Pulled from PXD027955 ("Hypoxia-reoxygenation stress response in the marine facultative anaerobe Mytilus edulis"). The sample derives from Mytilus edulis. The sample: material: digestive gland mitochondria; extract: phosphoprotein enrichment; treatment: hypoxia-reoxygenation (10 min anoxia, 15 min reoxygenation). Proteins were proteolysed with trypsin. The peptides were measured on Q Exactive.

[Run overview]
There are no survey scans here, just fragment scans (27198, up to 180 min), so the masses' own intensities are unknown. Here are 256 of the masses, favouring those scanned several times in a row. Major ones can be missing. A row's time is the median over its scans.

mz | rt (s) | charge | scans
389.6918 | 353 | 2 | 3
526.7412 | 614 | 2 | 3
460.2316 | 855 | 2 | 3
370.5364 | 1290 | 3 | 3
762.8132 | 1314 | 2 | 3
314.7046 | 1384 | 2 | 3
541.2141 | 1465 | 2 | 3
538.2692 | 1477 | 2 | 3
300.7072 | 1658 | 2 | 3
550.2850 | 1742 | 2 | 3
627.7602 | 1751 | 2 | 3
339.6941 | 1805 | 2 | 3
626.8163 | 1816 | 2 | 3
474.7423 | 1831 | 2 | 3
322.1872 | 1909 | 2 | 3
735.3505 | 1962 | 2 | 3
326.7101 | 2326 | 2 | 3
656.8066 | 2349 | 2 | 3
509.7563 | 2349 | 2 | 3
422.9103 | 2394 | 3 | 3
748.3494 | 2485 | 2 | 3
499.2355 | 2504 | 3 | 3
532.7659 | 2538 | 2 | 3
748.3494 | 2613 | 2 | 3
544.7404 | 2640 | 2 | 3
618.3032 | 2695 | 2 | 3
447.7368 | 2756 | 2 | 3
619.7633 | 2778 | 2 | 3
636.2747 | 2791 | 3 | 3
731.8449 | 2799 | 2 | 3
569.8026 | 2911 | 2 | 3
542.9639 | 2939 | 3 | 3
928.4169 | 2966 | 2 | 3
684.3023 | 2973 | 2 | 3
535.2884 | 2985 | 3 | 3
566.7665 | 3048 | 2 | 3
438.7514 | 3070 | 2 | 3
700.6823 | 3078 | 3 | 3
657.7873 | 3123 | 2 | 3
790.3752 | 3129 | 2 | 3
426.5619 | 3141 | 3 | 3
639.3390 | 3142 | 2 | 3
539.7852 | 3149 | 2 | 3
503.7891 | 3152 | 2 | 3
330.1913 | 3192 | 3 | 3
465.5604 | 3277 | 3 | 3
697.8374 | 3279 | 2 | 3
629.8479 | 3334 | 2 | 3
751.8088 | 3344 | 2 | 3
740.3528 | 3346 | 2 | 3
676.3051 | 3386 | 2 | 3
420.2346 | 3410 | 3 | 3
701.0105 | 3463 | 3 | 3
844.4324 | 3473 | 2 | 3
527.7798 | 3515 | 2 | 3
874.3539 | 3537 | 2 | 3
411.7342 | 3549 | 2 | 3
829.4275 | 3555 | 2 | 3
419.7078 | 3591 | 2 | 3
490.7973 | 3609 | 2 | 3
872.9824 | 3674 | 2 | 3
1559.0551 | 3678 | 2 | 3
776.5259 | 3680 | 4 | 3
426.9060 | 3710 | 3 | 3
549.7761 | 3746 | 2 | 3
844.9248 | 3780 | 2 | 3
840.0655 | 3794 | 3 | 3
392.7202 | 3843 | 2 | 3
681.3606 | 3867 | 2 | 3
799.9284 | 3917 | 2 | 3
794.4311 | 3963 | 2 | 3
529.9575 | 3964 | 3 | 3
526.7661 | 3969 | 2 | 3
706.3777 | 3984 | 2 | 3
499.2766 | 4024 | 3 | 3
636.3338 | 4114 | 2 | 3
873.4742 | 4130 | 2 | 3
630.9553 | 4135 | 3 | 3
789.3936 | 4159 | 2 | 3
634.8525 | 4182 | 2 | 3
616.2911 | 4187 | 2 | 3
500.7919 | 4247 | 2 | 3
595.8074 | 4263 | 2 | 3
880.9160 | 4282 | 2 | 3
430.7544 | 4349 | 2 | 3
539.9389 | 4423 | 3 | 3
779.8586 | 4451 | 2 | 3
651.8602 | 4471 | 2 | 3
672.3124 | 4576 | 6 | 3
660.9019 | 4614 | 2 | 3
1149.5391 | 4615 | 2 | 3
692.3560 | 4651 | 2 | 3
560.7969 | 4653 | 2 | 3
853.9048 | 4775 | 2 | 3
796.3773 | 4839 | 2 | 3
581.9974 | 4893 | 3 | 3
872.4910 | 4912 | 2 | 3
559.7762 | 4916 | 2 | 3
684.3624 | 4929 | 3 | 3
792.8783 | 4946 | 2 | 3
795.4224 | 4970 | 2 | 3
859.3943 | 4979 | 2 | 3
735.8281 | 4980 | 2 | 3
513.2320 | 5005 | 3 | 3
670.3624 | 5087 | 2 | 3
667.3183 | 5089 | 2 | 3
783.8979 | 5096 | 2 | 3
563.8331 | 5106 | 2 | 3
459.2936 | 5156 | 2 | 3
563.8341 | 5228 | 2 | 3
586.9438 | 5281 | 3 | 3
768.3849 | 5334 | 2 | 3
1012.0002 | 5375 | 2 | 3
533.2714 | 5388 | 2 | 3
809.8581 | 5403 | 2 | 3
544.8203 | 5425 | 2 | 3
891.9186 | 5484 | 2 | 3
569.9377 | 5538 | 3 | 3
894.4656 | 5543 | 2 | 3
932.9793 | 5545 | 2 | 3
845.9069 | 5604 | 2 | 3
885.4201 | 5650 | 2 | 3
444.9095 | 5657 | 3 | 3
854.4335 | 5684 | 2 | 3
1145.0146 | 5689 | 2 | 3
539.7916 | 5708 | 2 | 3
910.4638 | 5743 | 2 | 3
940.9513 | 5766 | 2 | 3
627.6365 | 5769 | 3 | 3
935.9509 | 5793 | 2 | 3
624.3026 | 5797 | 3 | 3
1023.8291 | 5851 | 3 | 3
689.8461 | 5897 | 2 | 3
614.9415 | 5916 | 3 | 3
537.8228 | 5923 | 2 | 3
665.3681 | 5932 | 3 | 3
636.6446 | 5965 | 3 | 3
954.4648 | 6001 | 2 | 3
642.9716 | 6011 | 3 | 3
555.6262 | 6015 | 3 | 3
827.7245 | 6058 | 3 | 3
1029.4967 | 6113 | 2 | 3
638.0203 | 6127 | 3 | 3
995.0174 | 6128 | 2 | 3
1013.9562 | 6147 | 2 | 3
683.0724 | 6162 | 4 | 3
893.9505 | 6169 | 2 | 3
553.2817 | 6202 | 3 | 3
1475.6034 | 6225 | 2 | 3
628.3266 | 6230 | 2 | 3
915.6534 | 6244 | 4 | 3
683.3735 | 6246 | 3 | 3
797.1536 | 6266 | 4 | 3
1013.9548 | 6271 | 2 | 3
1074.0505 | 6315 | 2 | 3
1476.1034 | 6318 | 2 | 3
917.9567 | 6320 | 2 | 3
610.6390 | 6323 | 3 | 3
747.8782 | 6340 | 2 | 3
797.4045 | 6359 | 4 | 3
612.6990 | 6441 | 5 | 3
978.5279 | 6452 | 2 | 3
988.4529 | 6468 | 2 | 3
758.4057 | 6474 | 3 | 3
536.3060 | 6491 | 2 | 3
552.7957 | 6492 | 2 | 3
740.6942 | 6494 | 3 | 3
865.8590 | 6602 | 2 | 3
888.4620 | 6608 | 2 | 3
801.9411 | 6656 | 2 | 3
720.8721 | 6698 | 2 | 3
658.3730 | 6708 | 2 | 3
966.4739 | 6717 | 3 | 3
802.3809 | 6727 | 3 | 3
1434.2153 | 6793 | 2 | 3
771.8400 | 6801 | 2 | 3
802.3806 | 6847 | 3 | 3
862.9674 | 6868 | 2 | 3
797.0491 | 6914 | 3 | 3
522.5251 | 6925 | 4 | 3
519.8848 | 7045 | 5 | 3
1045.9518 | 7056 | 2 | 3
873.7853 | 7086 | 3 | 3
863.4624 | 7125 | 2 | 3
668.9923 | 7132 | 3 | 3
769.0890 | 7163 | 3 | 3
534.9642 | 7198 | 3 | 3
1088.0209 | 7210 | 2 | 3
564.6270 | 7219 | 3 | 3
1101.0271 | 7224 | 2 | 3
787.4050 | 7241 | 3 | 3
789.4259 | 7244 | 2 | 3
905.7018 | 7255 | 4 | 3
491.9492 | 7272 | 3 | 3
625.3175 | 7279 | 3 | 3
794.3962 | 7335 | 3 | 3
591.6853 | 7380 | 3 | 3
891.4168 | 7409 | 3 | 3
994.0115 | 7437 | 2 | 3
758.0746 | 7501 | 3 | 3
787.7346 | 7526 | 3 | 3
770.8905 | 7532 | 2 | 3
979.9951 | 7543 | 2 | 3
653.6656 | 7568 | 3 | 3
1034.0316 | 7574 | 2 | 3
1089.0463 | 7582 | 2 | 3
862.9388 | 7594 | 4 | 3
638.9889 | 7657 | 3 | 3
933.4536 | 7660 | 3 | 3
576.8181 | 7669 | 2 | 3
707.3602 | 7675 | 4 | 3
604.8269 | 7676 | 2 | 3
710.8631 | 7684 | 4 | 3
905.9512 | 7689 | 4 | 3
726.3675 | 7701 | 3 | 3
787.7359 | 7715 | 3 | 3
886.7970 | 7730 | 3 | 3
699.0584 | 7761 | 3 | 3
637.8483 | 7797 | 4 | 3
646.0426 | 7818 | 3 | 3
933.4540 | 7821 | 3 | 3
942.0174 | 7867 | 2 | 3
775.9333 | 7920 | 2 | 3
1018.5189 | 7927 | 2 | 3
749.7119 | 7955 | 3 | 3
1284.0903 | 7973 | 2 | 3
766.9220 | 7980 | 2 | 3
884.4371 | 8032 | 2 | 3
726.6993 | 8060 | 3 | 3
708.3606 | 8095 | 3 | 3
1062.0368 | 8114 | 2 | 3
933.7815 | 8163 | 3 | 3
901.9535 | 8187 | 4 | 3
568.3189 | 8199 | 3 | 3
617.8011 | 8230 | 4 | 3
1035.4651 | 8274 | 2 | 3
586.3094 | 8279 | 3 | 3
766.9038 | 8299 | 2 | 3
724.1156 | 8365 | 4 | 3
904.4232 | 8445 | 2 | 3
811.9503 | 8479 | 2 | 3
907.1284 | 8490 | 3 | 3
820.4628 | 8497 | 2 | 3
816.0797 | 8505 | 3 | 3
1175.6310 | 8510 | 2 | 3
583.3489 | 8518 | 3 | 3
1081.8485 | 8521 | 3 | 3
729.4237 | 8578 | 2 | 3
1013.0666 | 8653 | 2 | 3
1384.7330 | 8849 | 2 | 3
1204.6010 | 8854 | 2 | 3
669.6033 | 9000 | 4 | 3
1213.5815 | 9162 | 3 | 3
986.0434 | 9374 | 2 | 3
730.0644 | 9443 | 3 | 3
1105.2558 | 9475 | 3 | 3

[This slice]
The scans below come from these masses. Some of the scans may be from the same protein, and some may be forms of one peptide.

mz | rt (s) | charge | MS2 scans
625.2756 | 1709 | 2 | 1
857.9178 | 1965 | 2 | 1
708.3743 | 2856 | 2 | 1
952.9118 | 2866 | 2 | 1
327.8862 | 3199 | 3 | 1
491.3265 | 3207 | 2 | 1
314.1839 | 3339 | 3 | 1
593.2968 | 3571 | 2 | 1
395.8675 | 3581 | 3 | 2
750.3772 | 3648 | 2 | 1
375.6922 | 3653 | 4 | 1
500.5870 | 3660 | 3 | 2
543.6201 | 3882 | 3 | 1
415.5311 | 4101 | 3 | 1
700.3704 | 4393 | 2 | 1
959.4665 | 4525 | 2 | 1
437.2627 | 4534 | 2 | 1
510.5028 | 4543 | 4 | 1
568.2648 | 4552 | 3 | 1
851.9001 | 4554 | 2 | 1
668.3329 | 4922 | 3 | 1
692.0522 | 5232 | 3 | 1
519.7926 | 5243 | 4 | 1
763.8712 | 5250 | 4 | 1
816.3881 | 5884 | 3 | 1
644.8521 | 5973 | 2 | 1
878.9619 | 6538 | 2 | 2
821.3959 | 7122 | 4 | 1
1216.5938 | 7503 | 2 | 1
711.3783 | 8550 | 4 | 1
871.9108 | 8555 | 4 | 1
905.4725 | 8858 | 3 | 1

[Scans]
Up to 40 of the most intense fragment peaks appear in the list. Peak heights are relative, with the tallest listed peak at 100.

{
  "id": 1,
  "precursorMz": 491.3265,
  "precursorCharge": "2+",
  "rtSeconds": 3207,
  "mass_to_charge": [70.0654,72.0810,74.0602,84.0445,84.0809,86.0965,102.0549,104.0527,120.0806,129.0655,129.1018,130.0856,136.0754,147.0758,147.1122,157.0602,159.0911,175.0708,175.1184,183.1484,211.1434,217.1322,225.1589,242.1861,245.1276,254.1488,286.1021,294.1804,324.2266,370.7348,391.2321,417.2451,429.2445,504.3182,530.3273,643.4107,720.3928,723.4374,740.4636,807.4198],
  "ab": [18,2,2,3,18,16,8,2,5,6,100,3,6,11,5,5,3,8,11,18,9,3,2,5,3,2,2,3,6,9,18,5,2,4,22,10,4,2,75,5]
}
Best hit: LKPILLER (almost certain, 98%)
Marked peaks: 175.1184 -> y1, 417.2451 -> y3, 530.3273 -> y4, 643.4107 -> y5, 740.4636 -> y6, 370.7348 -> y6++, 242.1861 -> b2, 723.4374 -> y6-NH3, 225.1589 -> b2-NH3, 324.2266 -> internal-PIL, 70.0654 -> Imm-P, 84.0445 -> Imm-E-H2O, 84.0809 -> Imm-K-NH3, 86.0965 -> Imm-L/I, 102.0549 -> Imm-E

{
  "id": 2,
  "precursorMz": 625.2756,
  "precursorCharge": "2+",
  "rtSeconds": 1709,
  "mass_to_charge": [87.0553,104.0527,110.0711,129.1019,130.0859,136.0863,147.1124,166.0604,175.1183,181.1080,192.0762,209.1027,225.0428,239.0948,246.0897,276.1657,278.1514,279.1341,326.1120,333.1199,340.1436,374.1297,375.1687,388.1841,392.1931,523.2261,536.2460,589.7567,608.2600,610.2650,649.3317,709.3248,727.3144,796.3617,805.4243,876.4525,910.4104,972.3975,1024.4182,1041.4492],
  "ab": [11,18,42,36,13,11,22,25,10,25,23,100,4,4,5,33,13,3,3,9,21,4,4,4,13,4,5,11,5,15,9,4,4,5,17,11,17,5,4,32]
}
Best hit: AHMNSVSMNMK (almost certain, 99%)
Marked peaks: 147.1124 -> y1, 278.1514 -> y2, 392.1931 -> y3, 523.2261 -> y4, 610.2650 -> y5, 709.3248 -> y6, 796.3617 -> y7, 910.4104 -> y8, 1041.4492 -> y9, 589.7567 -> y10++, 209.1027 -> b2, 340.1436 -> b3, 727.3144 -> b7, 972.3975 -> b9, 129.1019 -> y1-H2O, 130.0859 -> y1-NH3, 375.1687 -> y3-NH3, 1024.4182 -> y9-NH3, 181.1080 -> a2, 246.0897 -> internal-MN, 333.1199 -> internal-MNS, 87.0553 -> Imm-N, 104.0527 -> Imm-M, 110.0711 -> Imm-H

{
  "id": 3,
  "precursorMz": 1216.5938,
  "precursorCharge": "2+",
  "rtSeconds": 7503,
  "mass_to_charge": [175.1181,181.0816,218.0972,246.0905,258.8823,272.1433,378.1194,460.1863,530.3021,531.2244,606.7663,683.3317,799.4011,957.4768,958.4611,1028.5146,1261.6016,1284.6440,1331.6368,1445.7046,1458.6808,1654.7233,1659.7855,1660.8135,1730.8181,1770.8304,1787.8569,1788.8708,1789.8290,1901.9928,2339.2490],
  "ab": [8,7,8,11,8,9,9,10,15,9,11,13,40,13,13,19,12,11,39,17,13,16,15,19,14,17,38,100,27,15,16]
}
Best hit: NMVDAIGANTLATMASAGPDQQVR selected as M+1 (almost certain, 99%)
Marked peaks: 175.1181 -> y1, 530.3021 -> y4, 799.4011 -> y7, 957.4768 -> y9, 1028.5146 -> y10, 1331.6368 -> y13, 1659.7855 -> y16, 1730.8181 -> y17, 1787.8569 -> y18, 246.0905 -> b2, 460.1863 -> b4, 531.2244 -> b5, 1770.8304 -> y18-NH3, 683.3317 -> b7-H2O, 218.0972 -> a2, 1788.8708 -> y18 iso1

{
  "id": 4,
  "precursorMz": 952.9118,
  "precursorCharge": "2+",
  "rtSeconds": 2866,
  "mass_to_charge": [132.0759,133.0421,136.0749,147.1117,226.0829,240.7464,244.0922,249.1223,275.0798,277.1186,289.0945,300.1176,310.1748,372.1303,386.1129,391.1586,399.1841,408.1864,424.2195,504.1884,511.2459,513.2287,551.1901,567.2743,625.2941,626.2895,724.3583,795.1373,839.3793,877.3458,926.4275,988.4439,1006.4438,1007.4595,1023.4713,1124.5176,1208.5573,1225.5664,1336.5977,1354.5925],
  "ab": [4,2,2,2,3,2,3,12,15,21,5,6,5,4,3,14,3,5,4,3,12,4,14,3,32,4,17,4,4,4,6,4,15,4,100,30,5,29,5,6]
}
Best hit: FENC(cam)QTTPSDVNSNYK selected as M+1 (almost certain, 98%)
Marked peaks: 147.1117 -> y1, 310.1748 -> y2, 424.2195 -> y3, 511.2459 -> y4, 625.2941 -> y5, 724.3583 -> y6, 839.3793 -> y7, 926.4275 -> y8, 1023.4713 -> y9, 1124.5176 -> y10, 1225.5664 -> y11, 277.1186 -> b2, 391.1586 -> b3, 551.1901 -> b4, 1006.4438 -> y9-NH3, 1208.5573 -> y11-NH3, 1336.5977 -> y12-NH3, 249.1223 -> a2, 226.0829 -> internal-EN-H2O, 244.0922 -> internal-EN, 275.0798 -> internal-NC(cam), 289.0945 -> internal-C(cam)Q, 300.1176 -> internal-PSD, 399.1841 -> internal-PSDV, 504.1884 -> internal-NC(cam)QT, 513.2287 -> internal-PSDVN, 133.0421 -> Imm-C(cam), 136.0749 -> Imm-Y

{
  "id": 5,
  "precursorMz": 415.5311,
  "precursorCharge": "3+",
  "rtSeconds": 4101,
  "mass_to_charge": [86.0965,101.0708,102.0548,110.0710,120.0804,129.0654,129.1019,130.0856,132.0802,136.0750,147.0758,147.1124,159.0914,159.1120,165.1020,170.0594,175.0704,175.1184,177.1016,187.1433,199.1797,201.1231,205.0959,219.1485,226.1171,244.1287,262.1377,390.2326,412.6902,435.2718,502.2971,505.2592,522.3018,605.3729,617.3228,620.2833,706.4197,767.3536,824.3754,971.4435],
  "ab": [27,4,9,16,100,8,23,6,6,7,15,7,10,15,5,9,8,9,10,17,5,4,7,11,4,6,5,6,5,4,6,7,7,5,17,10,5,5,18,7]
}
Best hit: SSVFGFDDKDK (almost certain, 99%)
Marked peaks: 147.1124 -> y1, 262.1377 -> y2, 390.2326 -> y3, 505.2592 -> y4, 620.2833 -> y5, 767.3536 -> y6, 824.3754 -> y7, 412.6902 -> y7++, 971.4435 -> y8, 175.0704 -> b2, 129.1019 -> y1-H2O, 130.0856 -> y1-NH3, 244.1287 -> y2-H2O, 147.0758 -> a2, 177.1016 -> internal-FG-CO, 205.0959 -> internal-FG, 120.0804 -> Imm-F

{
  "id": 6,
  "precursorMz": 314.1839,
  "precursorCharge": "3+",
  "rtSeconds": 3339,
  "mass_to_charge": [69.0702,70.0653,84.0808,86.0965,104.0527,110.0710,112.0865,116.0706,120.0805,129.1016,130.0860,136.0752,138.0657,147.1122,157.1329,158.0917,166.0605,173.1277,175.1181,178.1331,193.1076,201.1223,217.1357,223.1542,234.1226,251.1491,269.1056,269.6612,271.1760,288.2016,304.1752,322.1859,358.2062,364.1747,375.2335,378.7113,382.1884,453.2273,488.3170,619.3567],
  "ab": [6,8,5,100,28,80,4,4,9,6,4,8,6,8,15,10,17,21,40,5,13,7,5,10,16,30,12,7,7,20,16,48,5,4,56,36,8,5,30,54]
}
Best hit: ALHMISLR (almost certain, 99%)
Marked peaks: 175.1181 -> y1, 288.2016 -> y2, 375.2335 -> y3, 488.3170 -> y4, 619.3567 -> y5, 378.7113 -> y6++, 322.1859 -> b3, 453.2273 -> b4, 158.0917 -> y1-NH3, 271.1760 -> y2-NH3, 358.2062 -> y3-NH3, 304.1752 -> b3-H2O, 157.1329 -> a2, 173.1277 -> internal-IS-CO, 201.1223 -> internal-IS, 223.1542 -> internal-LH-CO, 251.1491 -> internal-LH, 269.1056 -> internal-HM, 382.1884 -> internal-LHM, 86.0965 -> Imm-L/I, 104.0527 -> Imm-M, 110.0710 -> Imm-H, 112.0865 -> Imm-R-NH3

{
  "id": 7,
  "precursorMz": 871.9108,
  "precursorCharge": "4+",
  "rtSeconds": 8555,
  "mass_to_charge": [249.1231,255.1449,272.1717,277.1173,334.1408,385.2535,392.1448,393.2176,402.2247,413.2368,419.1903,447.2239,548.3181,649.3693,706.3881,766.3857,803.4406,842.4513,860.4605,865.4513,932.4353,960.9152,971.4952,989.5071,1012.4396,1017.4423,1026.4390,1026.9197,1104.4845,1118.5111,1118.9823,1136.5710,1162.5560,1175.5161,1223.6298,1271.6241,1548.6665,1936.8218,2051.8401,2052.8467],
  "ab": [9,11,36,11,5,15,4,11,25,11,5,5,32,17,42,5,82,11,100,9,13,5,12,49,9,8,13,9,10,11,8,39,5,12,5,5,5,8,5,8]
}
Best hit: AILDFEDDDEEKRTAGDEWLFEGPGTYIPR (highly likely, 90%)
Marked peaks: 272.1717 -> y2, 385.2535 -> y3, 548.3181 -> y4, 649.3693 -> y5, 706.3881 -> y6, 803.4406 -> y7, 402.2247 -> y7++, 860.4605 -> y8, 989.5071 -> y9, 1136.5710 -> y10, 413.2368 -> b4, 960.9152 -> b17++, 255.1449 -> y2-NH3, 393.2176 -> y7-H2O++, 842.4513 -> y8-H2O, 971.4952 -> y9-H2O, 249.1231 -> internal-FE-CO, 277.1173 -> internal-FE, 334.1408 -> internal-FEG, 392.1448 -> internal-DFE, 419.1903 -> internal-PGTY, 447.2239 -> internal-LFEG

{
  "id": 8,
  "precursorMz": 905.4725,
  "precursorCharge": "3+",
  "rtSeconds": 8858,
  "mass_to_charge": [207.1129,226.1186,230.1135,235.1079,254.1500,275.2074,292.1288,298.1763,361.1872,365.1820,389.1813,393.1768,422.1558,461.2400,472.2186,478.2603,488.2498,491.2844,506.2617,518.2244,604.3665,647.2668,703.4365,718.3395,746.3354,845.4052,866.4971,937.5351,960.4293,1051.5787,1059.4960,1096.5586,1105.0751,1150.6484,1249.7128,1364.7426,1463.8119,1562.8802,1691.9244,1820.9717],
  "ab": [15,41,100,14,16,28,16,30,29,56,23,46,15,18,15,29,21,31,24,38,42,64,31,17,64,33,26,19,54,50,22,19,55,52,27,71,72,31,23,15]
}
Best hit: TGAYLPGAYEEVVDVVNAYVLTDKK (almost certain, 99%)
Marked peaks: 275.2074 -> y2, 491.2844 -> y4, 604.3665 -> y5, 703.4365 -> y6, 866.4971 -> y7, 937.5351 -> y8, 1051.5787 -> y9, 1150.6484 -> y10, 1249.7128 -> y11, 1364.7426 -> y12, 1463.8119 -> y13, 1562.8802 -> y14, 1691.9244 -> y15, 1820.9717 -> y16, 1105.0751 -> y20++, 230.1135 -> b3, 393.1768 -> b4, 506.2617 -> b5, 1096.5586 -> y20-NH3++, 488.2498 -> b5-H2O, 365.1820 -> a4, 207.1129 -> internal-AY-CO, 226.1186 -> internal-PGA, 235.1079 -> internal-AY, 292.1288 -> internal-GAY, 389.1813 -> internal-PGAY, 422.1558 -> internal-YEE, 518.2244 -> internal-PGAYE, 647.2668 -> internal-PGAYEE

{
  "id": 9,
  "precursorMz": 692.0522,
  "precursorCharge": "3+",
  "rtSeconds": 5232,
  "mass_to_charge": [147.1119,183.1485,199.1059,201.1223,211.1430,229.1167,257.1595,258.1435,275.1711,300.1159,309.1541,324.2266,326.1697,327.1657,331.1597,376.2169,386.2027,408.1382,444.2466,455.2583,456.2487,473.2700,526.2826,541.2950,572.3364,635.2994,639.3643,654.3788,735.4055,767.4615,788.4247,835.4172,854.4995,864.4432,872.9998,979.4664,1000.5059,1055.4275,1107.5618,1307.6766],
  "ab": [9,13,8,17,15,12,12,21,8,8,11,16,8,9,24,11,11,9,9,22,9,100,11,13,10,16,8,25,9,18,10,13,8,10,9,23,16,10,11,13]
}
Best hit: KSDPILISLKDEYVPTQK (almost certain, 99%)
Marked peaks: 147.1119 -> y1, 275.1711 -> y2, 376.2169 -> y3, 473.2700 -> y4, 572.3364 -> y5, 735.4055 -> y6, 864.4432 -> y7, 979.4664 -> y8, 1107.5618 -> y9, 1307.6766 -> y11, 331.1597 -> b3, 541.2950 -> b5, 654.3788 -> b6, 767.4615 -> b7, 854.4995 -> b8, 257.1595 -> y2-H2O, 258.1435 -> y2-NH3, 455.2583 -> y4-H2O, 199.1059 -> b2-NH3, 183.1485 -> internal-PI-CO, 201.1223 -> internal-IS, 211.1430 -> internal-PI, 300.1159 -> internal-SDP, 309.1541 -> internal-PTQ-H2O, 324.2266 -> internal-PIL, 326.1697 -> internal-DPI, 327.1657 -> internal-PTQ, 408.1382 -> internal-DEY

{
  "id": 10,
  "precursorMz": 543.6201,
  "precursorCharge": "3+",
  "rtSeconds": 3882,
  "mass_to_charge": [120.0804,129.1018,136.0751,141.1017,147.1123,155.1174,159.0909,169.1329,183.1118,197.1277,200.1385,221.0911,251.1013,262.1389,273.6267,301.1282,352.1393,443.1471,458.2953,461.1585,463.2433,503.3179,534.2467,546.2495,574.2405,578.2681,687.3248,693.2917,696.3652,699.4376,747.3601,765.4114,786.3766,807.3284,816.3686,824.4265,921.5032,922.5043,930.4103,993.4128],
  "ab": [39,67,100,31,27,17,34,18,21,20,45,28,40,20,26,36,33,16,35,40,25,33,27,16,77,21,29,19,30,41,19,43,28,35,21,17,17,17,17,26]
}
Best hit: HYC(cam)IIENPVLKDK (almost certain, 99%)
Marked peaks: 147.1123 -> y1, 262.1389 -> y2, 503.3179 -> y4, 699.4376 -> y6, 301.1282 -> b2, 461.1585 -> b3, 574.2405 -> b4, 687.3248 -> b5, 816.3686 -> b6, 930.4103 -> b7, 129.1018 -> y1-H2O, 443.1471 -> b3-H2O, 546.2495 -> a4, 136.0751 -> Imm-Y

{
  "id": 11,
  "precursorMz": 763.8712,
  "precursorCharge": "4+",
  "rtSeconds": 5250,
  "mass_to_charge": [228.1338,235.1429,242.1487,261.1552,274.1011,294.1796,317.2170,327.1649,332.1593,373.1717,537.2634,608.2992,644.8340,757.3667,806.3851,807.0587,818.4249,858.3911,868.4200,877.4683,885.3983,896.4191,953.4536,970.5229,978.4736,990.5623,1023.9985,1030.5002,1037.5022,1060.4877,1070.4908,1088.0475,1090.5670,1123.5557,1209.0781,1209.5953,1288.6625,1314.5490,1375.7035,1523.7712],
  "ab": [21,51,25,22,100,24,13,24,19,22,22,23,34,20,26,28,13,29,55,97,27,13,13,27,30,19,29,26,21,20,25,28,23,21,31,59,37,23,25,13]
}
Best hit: SAGKDVADNLGDNC(cam)IFSPTNVTSEADVKK (about even, 60%); alternatively another sequence or form (about even, 40%)
Marked peaks: 877.4683 -> y8, 1090.5670 -> y10, 1288.6625 -> y12, 644.8340 -> y12++, 1375.7035 -> y13, 818.4249 -> y15++, 858.3911 -> b9, 537.2634 -> y10-NH3++, 327.1649 -> b4-NH3, 953.4536 -> b10-H2O, 332.1593 -> internal-FSP

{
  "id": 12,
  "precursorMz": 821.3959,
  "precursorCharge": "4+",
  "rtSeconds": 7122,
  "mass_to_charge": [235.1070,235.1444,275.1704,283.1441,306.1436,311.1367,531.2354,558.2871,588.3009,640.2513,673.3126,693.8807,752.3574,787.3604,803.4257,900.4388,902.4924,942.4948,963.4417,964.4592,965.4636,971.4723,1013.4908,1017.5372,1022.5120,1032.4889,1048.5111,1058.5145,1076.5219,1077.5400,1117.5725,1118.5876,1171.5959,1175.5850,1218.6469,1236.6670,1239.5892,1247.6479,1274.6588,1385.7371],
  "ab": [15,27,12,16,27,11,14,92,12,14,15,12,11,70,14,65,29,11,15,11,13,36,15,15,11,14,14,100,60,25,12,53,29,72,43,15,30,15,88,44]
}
Best hit: KSELFQDDLYPDTAGDTPAVTADEWLAGKK selected as M+1 (about even, 60%); alternatively another sequence or form (about even, 40%)
Marked peaks: 1017.5372 -> y9, 1118.5876 -> y10, 1385.7371 -> y13, 963.4417 -> b8, 1076.5219 -> b9, 1239.5892 -> b10, 1013.4908 -> y20-NH3++, 588.3009 -> b5-NH3, 1058.5145 -> b9-H2O

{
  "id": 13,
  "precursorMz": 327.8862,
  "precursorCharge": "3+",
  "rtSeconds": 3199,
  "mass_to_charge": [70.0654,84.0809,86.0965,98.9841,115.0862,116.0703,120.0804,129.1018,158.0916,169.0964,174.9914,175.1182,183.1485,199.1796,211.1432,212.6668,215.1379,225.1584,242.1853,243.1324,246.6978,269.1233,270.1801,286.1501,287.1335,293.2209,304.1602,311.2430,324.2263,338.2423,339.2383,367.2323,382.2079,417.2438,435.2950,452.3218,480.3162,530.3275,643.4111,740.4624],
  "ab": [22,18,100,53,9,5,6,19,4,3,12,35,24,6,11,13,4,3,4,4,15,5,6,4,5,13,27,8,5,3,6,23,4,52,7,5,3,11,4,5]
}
Same neutral mass as scan 1, at another charge and at about the same time. The peaks in common include that scan's b2, y1, y3, y4, y5 and y6.
Best hit: LKPILLER (almost certain, 98%)
Marked peaks: 175.1182 -> y1, 304.1602 -> y2, 417.2438 -> y3, 530.3275 -> y4, 643.4111 -> y5, 740.4624 -> y6, 242.1853 -> b2, 339.2383 -> b3, 452.3218 -> b4, 158.0916 -> y1-NH3, 286.1501 -> y2-H2O, 287.1335 -> y2-NH3, 225.1584 -> b2-NH3, 435.2950 -> b4-NH3, 311.2430 -> a3, 183.1485 -> internal-PI-CO, 211.1432 -> internal-PI, 215.1379 -> internal-LE-CO, 243.1324 -> internal-LE, 324.2263 -> internal-PIL, 70.0654 -> Imm-P, 84.0809 -> Imm-K-NH3, 86.0965 -> Imm-L/I

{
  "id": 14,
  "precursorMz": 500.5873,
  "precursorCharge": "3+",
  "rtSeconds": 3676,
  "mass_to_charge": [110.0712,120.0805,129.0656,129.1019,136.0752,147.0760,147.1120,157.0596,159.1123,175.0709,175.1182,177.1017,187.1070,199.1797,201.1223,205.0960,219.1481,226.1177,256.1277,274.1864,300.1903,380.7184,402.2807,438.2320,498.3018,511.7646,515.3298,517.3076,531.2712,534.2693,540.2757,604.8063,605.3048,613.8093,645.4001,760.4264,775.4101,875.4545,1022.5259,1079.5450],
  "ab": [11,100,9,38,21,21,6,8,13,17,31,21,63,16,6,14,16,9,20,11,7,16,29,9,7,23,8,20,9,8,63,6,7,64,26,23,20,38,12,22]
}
Compared with scan 5, this peptide measures about 255.17 Da heavier. Recurring here: scan 5's b2. Moved by the same mass: scan 5's y1 to 402.2807 (y3 here), y2 to 517.3076 (y4 here), y3 to 645.4001 (y5 here), y4 to 760.4264 (y6 here), y5 to 875.4545 (y7 here).
Best hit: SSVFGFDDKDKVR (almost certain, 99%)
Marked peaks: 175.1182 -> y1, 274.1864 -> y2, 402.2807 -> y3, 517.3076 -> y4, 645.4001 -> y5, 760.4264 -> y6, 380.7184 -> y6++, 875.4545 -> y7, 438.2320 -> y7++, 1022.5259 -> y8, 511.7646 -> y8++, 1079.5450 -> y9, 540.2757 -> y9++, 613.8093 -> y10++, 175.0709 -> b2, 531.2712 -> y9-H2O++, 604.8063 -> y10-H2O++, 157.0596 -> b2-H2O, 256.1277 -> b3-H2O, 147.0760 -> a2, 159.1123 -> internal-SV-CO, 177.1017 -> internal-FG-CO, 187.1070 -> internal-SV, 205.0960 -> internal-FG, 120.0805 -> Imm-F, 605.3048 -> y10-H2O++ iso1

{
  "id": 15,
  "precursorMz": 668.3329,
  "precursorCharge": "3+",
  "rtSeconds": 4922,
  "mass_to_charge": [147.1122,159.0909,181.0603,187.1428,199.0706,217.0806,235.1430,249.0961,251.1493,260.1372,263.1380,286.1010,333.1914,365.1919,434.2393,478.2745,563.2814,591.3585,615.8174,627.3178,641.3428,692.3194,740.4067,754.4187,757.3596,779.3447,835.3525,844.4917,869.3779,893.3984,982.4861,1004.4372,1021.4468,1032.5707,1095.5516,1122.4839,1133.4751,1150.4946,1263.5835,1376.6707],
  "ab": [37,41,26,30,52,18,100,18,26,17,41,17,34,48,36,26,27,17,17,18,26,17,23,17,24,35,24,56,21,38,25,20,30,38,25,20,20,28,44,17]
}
Best hit: VYVQHLLEQNSEETWK (almost certain, 99%)
Marked peaks: 147.1122 -> y1, 333.1914 -> y2, 434.2393 -> y3, 563.2814 -> y4, 692.3194 -> y5, 779.3447 -> y6, 893.3984 -> y7, 1021.4468 -> y8, 1150.4946 -> y9, 1263.5835 -> y10, 1376.6707 -> y11, 757.3596 -> y12++, 263.1380 -> b2, 627.3178 -> b5, 740.4067 -> b6, 1004.4372 -> y8-NH3, 1133.4751 -> y9-NH3, 235.1430 -> a2, 199.0706 -> internal-SE-H2O, 217.0806 -> internal-SE, 251.1493 -> internal-HL, 365.1919 -> internal-VQH, 478.2745 -> internal-VQHL, 159.0909 -> Imm-W

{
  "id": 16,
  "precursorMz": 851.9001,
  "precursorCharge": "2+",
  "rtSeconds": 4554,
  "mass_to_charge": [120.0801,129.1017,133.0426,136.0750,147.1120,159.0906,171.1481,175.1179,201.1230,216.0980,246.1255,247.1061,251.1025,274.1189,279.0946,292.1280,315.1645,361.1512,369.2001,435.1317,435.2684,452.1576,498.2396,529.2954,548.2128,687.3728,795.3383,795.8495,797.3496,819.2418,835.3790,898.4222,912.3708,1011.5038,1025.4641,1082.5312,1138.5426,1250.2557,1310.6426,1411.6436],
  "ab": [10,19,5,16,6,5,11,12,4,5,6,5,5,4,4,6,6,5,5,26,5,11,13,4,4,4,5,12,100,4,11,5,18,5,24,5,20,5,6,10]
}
Best hit: QYC(cam)IILDPSDEHGR (almost certain, 99%)
Marked peaks: 175.1179 -> y1, 369.2001 -> y3, 498.2396 -> y4, 797.3496 -> y7, 912.3708 -> y8, 1025.4641 -> y9, 1138.5426 -> y10, 292.1280 -> b2, 452.1576 -> b3, 274.1189 -> b2-H2O, 435.1317 -> b3-NH3, 548.2128 -> b4-NH3, 133.0426 -> Imm-C(cam), 136.0750 -> Imm-Y

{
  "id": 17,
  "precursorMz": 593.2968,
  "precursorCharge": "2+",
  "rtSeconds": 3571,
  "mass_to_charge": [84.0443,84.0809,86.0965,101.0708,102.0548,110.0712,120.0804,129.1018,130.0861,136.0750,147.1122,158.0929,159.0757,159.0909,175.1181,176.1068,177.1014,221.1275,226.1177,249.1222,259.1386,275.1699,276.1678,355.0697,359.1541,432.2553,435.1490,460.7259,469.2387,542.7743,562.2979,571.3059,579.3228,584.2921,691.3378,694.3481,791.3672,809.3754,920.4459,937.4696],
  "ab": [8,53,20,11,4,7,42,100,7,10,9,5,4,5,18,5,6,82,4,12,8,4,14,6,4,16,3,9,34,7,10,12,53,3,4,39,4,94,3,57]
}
Best hit: TFKDDFGVTR (almost certain, 99%)
Marked peaks: 175.1181 -> y1, 276.1678 -> y2, 432.2553 -> y4, 579.3228 -> y5, 694.3481 -> y6, 809.3754 -> y7, 937.4696 -> y8, 469.2387 -> y8++, 542.7743 -> y9++, 249.1222 -> b2, 158.0929 -> y1-NH3, 259.1386 -> y2-NH3, 562.2979 -> y5-NH3, 791.3672 -> y7-H2O, 920.4459 -> y8-NH3, 460.7259 -> y8-NH3++, 221.1275 -> a2, 584.2921 -> precursor-H2O++, 359.1541 -> internal-KDD, 435.1490 -> internal-DDFG, 84.0809 -> Imm-K-NH3, 120.0804 -> Imm-F

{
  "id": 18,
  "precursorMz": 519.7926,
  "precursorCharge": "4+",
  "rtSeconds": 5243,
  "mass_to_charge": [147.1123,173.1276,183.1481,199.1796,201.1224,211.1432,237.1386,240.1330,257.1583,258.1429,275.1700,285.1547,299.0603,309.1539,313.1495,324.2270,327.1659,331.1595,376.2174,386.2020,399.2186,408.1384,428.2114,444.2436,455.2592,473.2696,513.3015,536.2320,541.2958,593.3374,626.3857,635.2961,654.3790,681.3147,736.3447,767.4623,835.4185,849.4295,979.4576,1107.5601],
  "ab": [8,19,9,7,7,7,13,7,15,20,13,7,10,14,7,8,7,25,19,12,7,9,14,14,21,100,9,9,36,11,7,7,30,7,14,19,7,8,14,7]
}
Best hit: KSDPILISLKDEYVPTQK selected as M+2 (almost certain, 99%)
Marked peaks: 147.1123 -> y1, 275.1700 -> y2, 376.2174 -> y3, 473.2696 -> y4, 237.1386 -> y4++, 1107.5601 -> y9, 331.1595 -> b3, 428.2114 -> b4, 541.2958 -> b5, 654.3790 -> b6, 767.4623 -> b7, 257.1583 -> y2-H2O, 258.1429 -> y2-NH3, 455.2592 -> y4-H2O, 313.1495 -> b3-H2O, 513.3015 -> a5, 626.3857 -> a6, 173.1276 -> internal-IS-CO, 183.1481 -> internal-PI-CO, 201.1224 -> internal-IS, 211.1432 -> internal-PI, 309.1539 -> internal-PTQ-H2O, 324.2270 -> internal-PIL, 327.1659 -> internal-PTQ, 408.1384 -> internal-DEY, 444.2436 -> internal-SLKD, 536.2320 -> internal-KDEY

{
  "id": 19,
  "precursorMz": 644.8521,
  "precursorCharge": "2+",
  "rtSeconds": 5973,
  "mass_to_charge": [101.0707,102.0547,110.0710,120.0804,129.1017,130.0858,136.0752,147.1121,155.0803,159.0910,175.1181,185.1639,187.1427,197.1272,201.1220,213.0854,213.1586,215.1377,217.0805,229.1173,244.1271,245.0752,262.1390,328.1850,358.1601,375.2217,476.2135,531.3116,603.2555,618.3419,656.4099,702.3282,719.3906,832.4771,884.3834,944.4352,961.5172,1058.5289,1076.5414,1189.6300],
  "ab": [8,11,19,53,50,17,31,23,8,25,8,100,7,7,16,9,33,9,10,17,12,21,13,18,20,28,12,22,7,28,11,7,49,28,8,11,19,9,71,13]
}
Best hit: VLDELTSGVLDK (almost certain, 99%)
Marked peaks: 147.1121 -> y1, 262.1390 -> y2, 375.2217 -> y3, 531.3116 -> y5, 618.3419 -> y6, 719.3906 -> y7, 832.4771 -> y8, 961.5172 -> y9, 1076.5414 -> y10, 1189.6300 -> y11, 213.1586 -> b2, 328.1850 -> b3, 129.1017 -> y1-H2O, 130.0858 -> y1-NH3, 244.1271 -> y2-H2O, 1058.5289 -> y10-H2O, 185.1639 -> a2, 187.1427 -> internal-LT-CO, 197.1272 -> internal-LT-H2O, 201.1220 -> internal-LD-CO, 215.1377 -> internal-LT, 217.0805 -> internal-DE-CO, 229.1173 -> internal-LD, 245.0752 -> internal-DE, 358.1601 -> internal-LDE, 102.0547 -> Imm-E

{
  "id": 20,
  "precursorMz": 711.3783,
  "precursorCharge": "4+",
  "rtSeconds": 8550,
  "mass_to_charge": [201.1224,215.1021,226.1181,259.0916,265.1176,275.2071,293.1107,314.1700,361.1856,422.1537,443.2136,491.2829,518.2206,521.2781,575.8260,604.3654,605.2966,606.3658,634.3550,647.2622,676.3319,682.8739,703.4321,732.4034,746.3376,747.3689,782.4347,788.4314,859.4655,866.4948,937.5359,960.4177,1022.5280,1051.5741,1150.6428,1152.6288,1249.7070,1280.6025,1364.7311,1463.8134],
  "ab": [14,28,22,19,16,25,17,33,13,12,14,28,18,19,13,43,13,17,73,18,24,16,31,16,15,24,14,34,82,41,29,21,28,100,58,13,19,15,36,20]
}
Relative to scan 8, the neutral mass is about 128.09 Da heavier. Recurring here: scan 8's y6, y7, y8, y9, y10, y11, y12 and y13. Shifted by that mass: that scan's b5 to 634.3550 (b6 here).
Best hit: KTGAYLPGAYEEVVDVVNAYVLTDKK (almost certain, 99%)
Marked peaks: 275.2071 -> y2, 491.2829 -> y4, 604.3654 -> y5, 703.4321 -> y6, 866.4948 -> y7, 937.5359 -> y8, 1051.5741 -> y9, 1150.6428 -> y10, 575.8260 -> y10++, 1249.7070 -> y11, 1364.7311 -> y12, 682.8739 -> y12++, 1463.8134 -> y13, 732.4034 -> y13++, 634.3550 -> b6, 788.4314 -> b8, 859.4655 -> b9, 1022.5280 -> b10, 1280.6025 -> b12, 215.1021 -> internal-VD, 226.1181 -> internal-PGA, 259.0916 -> internal-EE, 265.1176 -> internal-YE-CO, 293.1107 -> internal-YE, 314.1700 -> internal-VVD, 422.1537 -> internal-YEE, 443.2136 -> internal-EVVD, 518.2206 -> internal-PGAYE, 647.2622 -> internal-PGAYEE

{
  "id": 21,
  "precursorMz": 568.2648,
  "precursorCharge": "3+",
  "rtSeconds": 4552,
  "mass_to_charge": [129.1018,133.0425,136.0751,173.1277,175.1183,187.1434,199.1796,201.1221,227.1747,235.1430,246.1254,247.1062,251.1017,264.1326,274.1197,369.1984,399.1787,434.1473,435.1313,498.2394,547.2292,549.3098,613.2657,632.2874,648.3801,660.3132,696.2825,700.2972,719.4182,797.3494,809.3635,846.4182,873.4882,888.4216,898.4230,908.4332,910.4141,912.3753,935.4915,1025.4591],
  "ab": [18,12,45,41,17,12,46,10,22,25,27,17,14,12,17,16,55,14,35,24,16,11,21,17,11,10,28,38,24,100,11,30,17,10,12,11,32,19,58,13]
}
Same neutral mass as scan 16, in a different charge state and at about the same time. Recurring here: that scan's y1, y3, y4, y7, y8 and y9.
Best hit: QYC(cam)IILDPSDEHGR (almost certain, 99%)
Marked peaks: 175.1183 -> y1, 369.1984 -> y3, 498.2394 -> y4, 613.2657 -> y5, 700.2972 -> y6, 797.3494 -> y7, 399.1787 -> y7++, 912.3753 -> y8, 1025.4591 -> y9, 274.1197 -> b2-H2O, 434.1473 -> b3-H2O, 435.1313 -> b3-NH3, 547.2292 -> b4-H2O, 660.3132 -> b5-H2O, 888.4216 -> b7-H2O, 264.1326 -> a2, 199.1796 -> internal-II-CO, 227.1747 -> internal-II, 133.0425 -> Imm-C(cam), 136.0751 -> Imm-Y

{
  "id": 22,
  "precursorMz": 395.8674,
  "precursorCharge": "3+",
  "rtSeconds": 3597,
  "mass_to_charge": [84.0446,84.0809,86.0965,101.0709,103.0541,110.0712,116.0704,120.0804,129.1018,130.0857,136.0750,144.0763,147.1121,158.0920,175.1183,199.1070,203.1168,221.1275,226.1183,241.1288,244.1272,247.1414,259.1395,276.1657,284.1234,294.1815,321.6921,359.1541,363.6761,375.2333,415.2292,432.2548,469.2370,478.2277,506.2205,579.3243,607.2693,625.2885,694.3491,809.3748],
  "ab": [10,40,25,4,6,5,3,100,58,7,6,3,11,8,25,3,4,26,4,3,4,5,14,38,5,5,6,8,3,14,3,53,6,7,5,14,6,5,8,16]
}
Same neutral mass as scan 17, in a different charge state and at about the same time. Shared peaks include that scan's y1, y2, y4, y5, y6, y7 and y8++.
Best hit: TFKDDFGVTR (almost certain, 99%)
Marked peaks: 175.1183 -> y1, 276.1657 -> y2, 375.2333 -> y3, 432.2548 -> y4, 579.3243 -> y5, 694.3491 -> y6, 809.3748 -> y7, 469.2370 -> y8++, 607.2693 -> b5, 158.0920 -> y1-NH3, 259.1395 -> y2-NH3, 415.2292 -> y4-NH3, 221.1275 -> a2, 244.1272 -> internal-KD, 359.1541 -> internal-KDD, 506.2205 -> internal-FKDD, 84.0809 -> Imm-K-NH3, 120.0804 -> Imm-F

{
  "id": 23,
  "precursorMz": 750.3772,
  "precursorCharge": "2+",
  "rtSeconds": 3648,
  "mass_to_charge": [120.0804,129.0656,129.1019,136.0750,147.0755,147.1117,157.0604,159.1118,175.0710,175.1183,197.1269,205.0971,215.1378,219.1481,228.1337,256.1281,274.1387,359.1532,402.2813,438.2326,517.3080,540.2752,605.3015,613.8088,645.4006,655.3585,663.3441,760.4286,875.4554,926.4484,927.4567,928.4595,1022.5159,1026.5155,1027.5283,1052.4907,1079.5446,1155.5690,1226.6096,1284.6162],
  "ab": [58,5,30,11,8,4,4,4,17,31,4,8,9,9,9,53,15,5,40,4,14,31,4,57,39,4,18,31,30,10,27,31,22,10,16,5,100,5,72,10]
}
The same neutral mass as scan 14, at another charge and at about the same time. Recurring here: scan 14's y5, y6, y7, y7++, y8, y9, y9++ and y10++.
Best hit: SSVFGFDDKDKVR (almost certain, 99%)
Marked peaks: 175.1183 -> y1, 402.2813 -> y3, 517.3080 -> y4, 645.4006 -> y5, 760.4286 -> y6, 875.4554 -> y7, 438.2326 -> y7++, 1022.5159 -> y8, 1079.5446 -> y9, 540.2752 -> y9++, 1226.6096 -> y10, 613.8088 -> y10++, 663.3441 -> y11++, 175.0710 -> b2, 274.1387 -> b3, 605.3015 -> y10-NH3++, 157.0604 -> b2-H2O, 256.1281 -> b3-H2O, 147.0755 -> a2, 205.0971 -> internal-FG, 359.1532 -> internal-DDK, 120.0804 -> Imm-F

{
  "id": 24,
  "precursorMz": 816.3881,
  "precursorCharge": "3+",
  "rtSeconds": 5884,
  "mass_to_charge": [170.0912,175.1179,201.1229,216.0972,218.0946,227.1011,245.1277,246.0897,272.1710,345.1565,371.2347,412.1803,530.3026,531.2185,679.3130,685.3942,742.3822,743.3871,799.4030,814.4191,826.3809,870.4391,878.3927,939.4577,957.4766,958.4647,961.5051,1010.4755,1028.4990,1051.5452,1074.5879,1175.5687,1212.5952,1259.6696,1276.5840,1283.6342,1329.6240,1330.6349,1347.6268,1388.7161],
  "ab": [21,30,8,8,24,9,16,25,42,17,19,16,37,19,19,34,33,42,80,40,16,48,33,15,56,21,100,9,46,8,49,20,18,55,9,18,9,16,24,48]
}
Best hit: NMVDAIGANTLATM(ox)ASAGPDQQVR (highly likely, 90%)
Marked peaks: 175.1179 -> y1, 530.3026 -> y4, 742.3822 -> y6, 799.4030 -> y7, 870.4391 -> y8, 957.4766 -> y9, 1028.4990 -> y10, 1276.5840 -> y12, 1347.6268 -> y13, 246.0897 -> b2, 345.1565 -> b3, 531.2185 -> b5, 939.4577 -> y9-H2O, 1212.5952 -> y12-CH4SO, 1283.6342 -> y13-CH4SO, 1329.6240 -> y13-H2O, 218.0946 -> a2, 216.0972 -> internal-NT

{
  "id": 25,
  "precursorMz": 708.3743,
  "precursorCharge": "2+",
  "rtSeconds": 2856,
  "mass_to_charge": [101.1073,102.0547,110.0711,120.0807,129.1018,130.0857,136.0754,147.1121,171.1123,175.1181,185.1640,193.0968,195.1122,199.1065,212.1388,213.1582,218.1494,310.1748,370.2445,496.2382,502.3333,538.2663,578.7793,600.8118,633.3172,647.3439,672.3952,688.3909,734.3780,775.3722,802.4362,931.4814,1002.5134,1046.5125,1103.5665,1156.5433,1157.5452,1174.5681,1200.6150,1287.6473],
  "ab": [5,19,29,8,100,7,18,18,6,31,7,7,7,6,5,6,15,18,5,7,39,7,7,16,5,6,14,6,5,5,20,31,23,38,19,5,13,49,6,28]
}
Best hit: KIQDENADLITR (almost certain, 99%)
Marked peaks: 175.1181 -> y1, 502.3333 -> y4, 688.3909 -> y6, 802.4362 -> y7, 931.4814 -> y8, 1046.5125 -> y9, 1174.5681 -> y10, 1287.6473 -> y11, 370.2445 -> b3, 1156.5433 -> y10-H2O, 1157.5452 -> y10-NH3, 578.7793 -> y10-H2O++, 101.1073 -> a1, 102.0547 -> Imm-E

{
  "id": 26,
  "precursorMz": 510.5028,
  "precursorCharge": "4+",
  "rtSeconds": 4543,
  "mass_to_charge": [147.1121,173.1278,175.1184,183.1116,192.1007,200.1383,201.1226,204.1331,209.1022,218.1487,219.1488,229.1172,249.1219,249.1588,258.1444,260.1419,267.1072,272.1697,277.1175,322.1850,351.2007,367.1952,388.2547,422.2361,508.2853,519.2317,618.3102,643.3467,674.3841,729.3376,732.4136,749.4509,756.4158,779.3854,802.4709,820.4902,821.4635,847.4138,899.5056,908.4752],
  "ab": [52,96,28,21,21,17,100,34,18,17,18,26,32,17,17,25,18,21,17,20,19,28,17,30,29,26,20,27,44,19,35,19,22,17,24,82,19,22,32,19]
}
Best hit: VEVFEHALEHTQGDDLAK selected as M+1 (highly likely, 90%)
Marked peaks: 147.1121 -> y1, 218.1487 -> y2, 618.3102 -> y6, 847.4138 -> y8, 229.1172 -> b2, 200.1383 -> y2-H2O, 729.3376 -> y7-NH3, 201.1226 -> a2, 322.1850 -> internal-HAL

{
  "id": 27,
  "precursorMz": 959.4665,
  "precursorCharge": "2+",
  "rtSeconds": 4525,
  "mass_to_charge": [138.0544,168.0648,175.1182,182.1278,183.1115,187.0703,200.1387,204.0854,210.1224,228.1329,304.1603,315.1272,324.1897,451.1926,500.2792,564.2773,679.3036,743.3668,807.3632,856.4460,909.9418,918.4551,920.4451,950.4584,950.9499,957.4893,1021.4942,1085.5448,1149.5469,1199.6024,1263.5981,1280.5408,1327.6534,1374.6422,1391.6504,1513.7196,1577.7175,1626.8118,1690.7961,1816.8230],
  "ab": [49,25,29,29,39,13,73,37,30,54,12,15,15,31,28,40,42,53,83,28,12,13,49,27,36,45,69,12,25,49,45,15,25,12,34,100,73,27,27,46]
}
Best hit: QVIGEQNQTIQDLM(ox)ER (almost certain, 99%)
Marked peaks: 175.1182 -> y1, 304.1603 -> y2, 451.1926 -> y3, 564.2773 -> y4, 679.3036 -> y5, 807.3632 -> y6, 920.4451 -> y7, 1021.4942 -> y8, 1149.5469 -> y9, 1263.5981 -> y10, 1391.6504 -> y11, 1577.7175 -> y13, 1690.7961 -> y14, 228.1329 -> b2, 500.2792 -> y4-CH4SO, 743.3668 -> y6-CH4SO, 856.4460 -> y7-CH4SO, 957.4893 -> y8-CH4SO, 1085.5448 -> y9-CH4SO, 1199.6024 -> y10-CH4SO, 1327.6534 -> y11-CH4SO, 1513.7196 -> y13-CH4SO, 210.1224 -> b2-H2O, 324.1897 -> b3-NH3, 200.1387 -> a2, 950.4584 -> precursor-H2O++, 950.9499 -> precursor-NH3++, 187.0703 -> internal-GE, 315.1272 -> internal-GEQ

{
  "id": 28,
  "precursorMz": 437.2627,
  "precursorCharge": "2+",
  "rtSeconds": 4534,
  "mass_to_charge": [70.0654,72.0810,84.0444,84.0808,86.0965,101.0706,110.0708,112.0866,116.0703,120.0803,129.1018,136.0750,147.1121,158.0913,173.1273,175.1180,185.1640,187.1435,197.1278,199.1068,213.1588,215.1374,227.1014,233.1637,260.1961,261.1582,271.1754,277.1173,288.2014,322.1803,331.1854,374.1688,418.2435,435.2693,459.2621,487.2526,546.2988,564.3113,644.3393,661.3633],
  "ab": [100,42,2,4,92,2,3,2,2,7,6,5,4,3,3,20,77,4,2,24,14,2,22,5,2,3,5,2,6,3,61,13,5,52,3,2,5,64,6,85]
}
Best hit: IVPFEIR (about even, 40%); alternatively IVPEFIR (less likely, 10%); alternatively another sequence or form (about even, 50%)
These differ by one swap of neighbours.
Marked peaks, assuming the first: 175.1180 -> y1, 288.2014 -> y2, 564.3113 -> y4, 661.3633 -> y5, 331.1854 -> y5++, 213.1588 -> b2, 158.0913 -> y1-NH3, 271.1754 -> y2-NH3, 546.2988 -> y4-H2O, 644.3393 -> y5-NH3, 322.1803 -> y5-H2O++, 185.1640 -> a2, 197.1278 -> internal-VP, 277.1173 -> internal-FE, 374.1688 -> internal-PFE, 487.2526 -> internal-PFEI, 70.0654 -> Imm-P, 72.0810 -> Imm-V, 84.0444 -> Imm-E-H2O, 86.0965 -> Imm-L/I, 112.0866 -> Imm-R-NH3, 120.0803 -> Imm-F

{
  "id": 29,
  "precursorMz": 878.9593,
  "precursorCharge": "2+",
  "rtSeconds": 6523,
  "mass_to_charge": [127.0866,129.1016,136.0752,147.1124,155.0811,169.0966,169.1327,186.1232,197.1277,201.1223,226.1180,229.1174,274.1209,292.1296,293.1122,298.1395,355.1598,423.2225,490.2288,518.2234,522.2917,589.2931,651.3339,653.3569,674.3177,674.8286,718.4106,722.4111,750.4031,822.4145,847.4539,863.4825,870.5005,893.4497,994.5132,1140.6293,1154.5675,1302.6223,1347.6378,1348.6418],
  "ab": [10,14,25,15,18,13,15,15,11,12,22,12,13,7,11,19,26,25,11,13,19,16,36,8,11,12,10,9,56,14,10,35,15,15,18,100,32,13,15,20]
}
Best hit: GPAEYVPPVEVEVIMK (almost certain, 99%)
Marked peaks: 147.1124 -> y1, 718.4106 -> y6, 847.4539 -> y7, 522.2917 -> y9++, 1140.6293 -> y10, 155.0811 -> b2, 226.1180 -> b3, 355.1598 -> b4, 518.2234 -> b5, 129.1016 -> y1-H2O, 127.0866 -> a2, 490.2288 -> a5, 298.1395 -> internal-PAE, 423.2225 -> internal-PPVE, 651.3339 -> internal-PPVEVE, 136.0752 -> Imm-Y

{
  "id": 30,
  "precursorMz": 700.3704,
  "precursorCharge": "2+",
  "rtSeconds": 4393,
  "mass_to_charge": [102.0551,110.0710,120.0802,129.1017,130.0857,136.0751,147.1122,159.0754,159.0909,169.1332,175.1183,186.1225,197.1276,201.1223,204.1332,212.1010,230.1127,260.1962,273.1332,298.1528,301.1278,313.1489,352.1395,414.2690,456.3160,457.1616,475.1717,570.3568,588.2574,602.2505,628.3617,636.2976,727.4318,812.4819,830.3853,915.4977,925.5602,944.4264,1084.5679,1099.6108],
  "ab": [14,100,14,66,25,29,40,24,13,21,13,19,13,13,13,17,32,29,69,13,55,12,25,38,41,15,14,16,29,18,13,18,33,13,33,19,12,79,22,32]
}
Best hit: HYC(pam)IIENPVLK (highly likely, 90%)
Marked peaks: 147.1122 -> y1, 260.1962 -> y2, 456.3160 -> y4, 570.3568 -> y5, 812.4819 -> y7, 925.5602 -> y8, 1099.6108 -> y9, 301.1278 -> b2, 475.1717 -> b3, 588.2574 -> b4, 830.3853 -> b6, 944.4264 -> b7, 129.1017 -> y1-H2O, 130.0857 -> y1-NH3, 457.1616 -> b3-H2O, 273.1332 -> a2, 169.1332 -> internal-PV-CO, 197.1276 -> internal-PV, 212.1010 -> internal-NP, 102.0551 -> Imm-E, 110.0710 -> Imm-H, 136.0751 -> Imm-Y

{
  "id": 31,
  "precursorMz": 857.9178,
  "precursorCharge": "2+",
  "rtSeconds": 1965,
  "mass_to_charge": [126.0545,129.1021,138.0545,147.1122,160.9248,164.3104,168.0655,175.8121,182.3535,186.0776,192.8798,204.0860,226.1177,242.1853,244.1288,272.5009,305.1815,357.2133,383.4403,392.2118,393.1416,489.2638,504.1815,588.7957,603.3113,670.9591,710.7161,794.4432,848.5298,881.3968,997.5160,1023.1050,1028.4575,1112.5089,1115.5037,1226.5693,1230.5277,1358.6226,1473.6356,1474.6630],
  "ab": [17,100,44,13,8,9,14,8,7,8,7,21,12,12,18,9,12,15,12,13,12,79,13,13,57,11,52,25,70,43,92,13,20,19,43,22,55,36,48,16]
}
Best hit: IKDKDSFYDNPSSAK (almost certain, 99%)
Marked peaks: 147.1122 -> y1, 305.1815 -> y3, 392.2118 -> y4, 489.2638 -> y5, 603.3113 -> y6, 881.3968 -> y8, 1028.4575 -> y9, 1115.5037 -> y10, 1230.5277 -> y11, 1358.6226 -> y12, 1473.6356 -> y13, 242.1853 -> b2, 357.2133 -> b3, 1112.5089 -> b9, 1226.5693 -> b10, 129.1021 -> y1-H2O, 244.1288 -> internal-KD, 393.1416 -> internal-YDN

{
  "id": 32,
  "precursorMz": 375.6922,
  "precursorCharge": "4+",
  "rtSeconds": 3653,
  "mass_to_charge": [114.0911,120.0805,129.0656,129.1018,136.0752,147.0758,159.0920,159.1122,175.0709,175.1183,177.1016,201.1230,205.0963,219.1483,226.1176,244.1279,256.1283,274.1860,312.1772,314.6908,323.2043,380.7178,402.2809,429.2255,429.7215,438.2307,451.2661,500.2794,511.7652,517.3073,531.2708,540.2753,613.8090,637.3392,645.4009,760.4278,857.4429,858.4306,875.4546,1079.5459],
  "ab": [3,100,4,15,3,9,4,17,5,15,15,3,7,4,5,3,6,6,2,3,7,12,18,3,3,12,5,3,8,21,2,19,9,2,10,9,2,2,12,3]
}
The same neutral mass as scan 23, in a different charge state and at about the same time. Shared peaks include that scan's y4, y5, y6, y7, y7++, y9, y9++ and y10++.
Best hit: SSVFGFDDKDKVR (almost certain, 99%)
Marked peaks: 175.1183 -> y1, 274.1860 -> y2, 402.2809 -> y3, 517.3073 -> y4, 645.4009 -> y5, 323.2043 -> y5++, 760.4278 -> y6, 380.7178 -> y6++, 875.4546 -> y7, 438.2307 -> y7++, 511.7652 -> y8++, 1079.5459 -> y9, 540.2753 -> y9++, 613.8090 -> y10++, 175.0709 -> b2, 500.2794 -> y4-NH3, 314.6908 -> y5-NH3++, 857.4429 -> y7-H2O, 858.4306 -> y7-NH3, 429.2255 -> y7-H2O++, 429.7215 -> y7-NH3++, 531.2708 -> y9-H2O++, 256.1283 -> b3-H2O, 147.0758 -> a2, 177.1016 -> internal-FG-CO, 205.0963 -> internal-FG, 244.1279 -> internal-DK, 120.0805 -> Imm-F

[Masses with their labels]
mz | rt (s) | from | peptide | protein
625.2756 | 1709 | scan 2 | AHMNSVSMNMK | VPS24 (A0A8S3TP05)
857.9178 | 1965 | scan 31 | IKDKDSFYDNPSSAK | Tetraspanin (A0A8S3SXV7)
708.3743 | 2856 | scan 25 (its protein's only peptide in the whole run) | KIQDENADLITR | ATG16L1 (A0A8S3SZR6) (rests on one peptide)
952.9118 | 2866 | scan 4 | FENC(cam)QTTPSDVNSNYK selected as M+1 | Tetraspanin (A0A8S3SXV7)
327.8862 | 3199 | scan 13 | LKPILLER | Tetraspanin (A0A8S3SXV7)
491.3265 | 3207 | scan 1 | LKPILLER | Tetraspanin (A0A8S3SXV7)
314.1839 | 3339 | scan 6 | ALHMISLR | a variant or close relative of Major vault protein (A0A8S3PSE1)
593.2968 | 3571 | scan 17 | TFKDDFGVTR | Major vault protein (A0A8S3PSE1)
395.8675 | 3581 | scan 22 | TFKDDFGVTR | Major vault protein (A0A8S3PSE1)
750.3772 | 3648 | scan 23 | SSVFGFDDKDKVR | Major vault protein (A0A8S3PSE1)
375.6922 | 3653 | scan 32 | SSVFGFDDKDKVR | Major vault protein (A0A8S3PSE1)
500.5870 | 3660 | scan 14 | SSVFGFDDKDKVR | Major vault protein (A0A8S3PSE1)
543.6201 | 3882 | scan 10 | HYC(cam)IIENPVLKDK | Major vault protein (A0A8S3PSE1)
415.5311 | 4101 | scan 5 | SSVFGFDDKDK | Major vault protein (A0A8S3PSE1)
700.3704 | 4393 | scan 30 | HYC(pam)IIENPVLK | Major vault protein (A0A8S3PSE1)
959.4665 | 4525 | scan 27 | QVIGEQNQTIQDLM(ox)ER | Coronin (A0A8S3R524)
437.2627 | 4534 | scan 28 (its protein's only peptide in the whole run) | IVPFEIR (only a guess) | Uncharacterized protein (A0A8S3U8E9), if the peptide is right (rests on one peptide)
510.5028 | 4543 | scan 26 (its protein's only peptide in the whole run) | VEVFEHALEHTQGDDLAK selected as M+1 | non-specific serine/threonine protein kinase (A0A8S3TXY1) (rests on one peptide)
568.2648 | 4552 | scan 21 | QYC(cam)IILDPSDEHGR | Major vault protein (A0A8S3PSE1)
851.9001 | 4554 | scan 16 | QYC(cam)IILDPSDEHGR | Major vault protein (A0A8S3PSE1)
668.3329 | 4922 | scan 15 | VYVQHLLEQNSEETWK | NADPH--hemoprotein reductase (A0A8S3V3X2)
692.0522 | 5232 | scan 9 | KSDPILISLKDEYVPTQK | Coronin (A0A8S3R524)
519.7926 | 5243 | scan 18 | KSDPILISLKDEYVPTQK selected as M+2 | Coronin (A0A8S3R524)
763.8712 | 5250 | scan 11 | SAGKDVADNLGDNC(cam)IFSPTNVTSEADVKK (uncertain) | 3-hydroxyacyl-CoA dehydrogenase type-2 (A0A8S3SHT2), if the peptide is right
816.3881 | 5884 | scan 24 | NMVDAIGANTLATM(ox)ASAGPDQQVR | Major vault protein (A0A8S3PSE1)
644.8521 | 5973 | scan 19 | VLDELTSGVLDK | VPS24 (A0A8S3TP05)
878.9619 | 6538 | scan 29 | GPAEYVPPVEVEVIMK | Major vault protein (A0A8S3PSE1)
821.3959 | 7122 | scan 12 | KSELFQDDLYPDTAGDTPAVTADEWLAGKK selected as M+1 (uncertain) | Coronin (A0A8S3R524), if the peptide is right
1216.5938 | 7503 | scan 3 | NMVDAIGANTLATMASAGPDQQVR selected as M+1 | Major vault protein (A0A8S3PSE1)
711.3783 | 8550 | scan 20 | KTGAYLPGAYEEVVDVVNAYVLTDKK | Major vault protein (A0A8S3PSE1)
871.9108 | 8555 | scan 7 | AILDFEDDDEEKRTAGDEWLFEGPGTYIPR | Major vault protein (A0A8S3PSE1)
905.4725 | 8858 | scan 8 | TGAYLPGAYEEVVDVVNAYVLTDKK | Major vault protein (A0A8S3PSE1)

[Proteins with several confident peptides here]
- Scans 1, 4, 13 and 31: 3 peptides of Tetraspanin (MEDL_37698, A0A8S3SXV7). These scans cover residues 125-132 and 194-224 of its 273 residues.
- Scans 2 and 19: 2 peptides of VPS24 (MEDL_47859, A0A8S3TP05). These scans cover residues 82-92 and 167-178 of its 218 residues.
- Scans 3, 5, 6, 7, 8, 10, 14, 16, 17, 20, 21, 22, 23, 24, 29, 30 and 32: 12 peptides of Major vault protein (MEDL_1285, A0A8S3PSE1) or of its close relatives.
- Scans 9, 18 and 27: 2 peptides of Coronin (MEDL_16865, A0A8S3R524). These scans cover residues 347-364 and 491-506 of its 540 residues. Scan 12 may belong here too.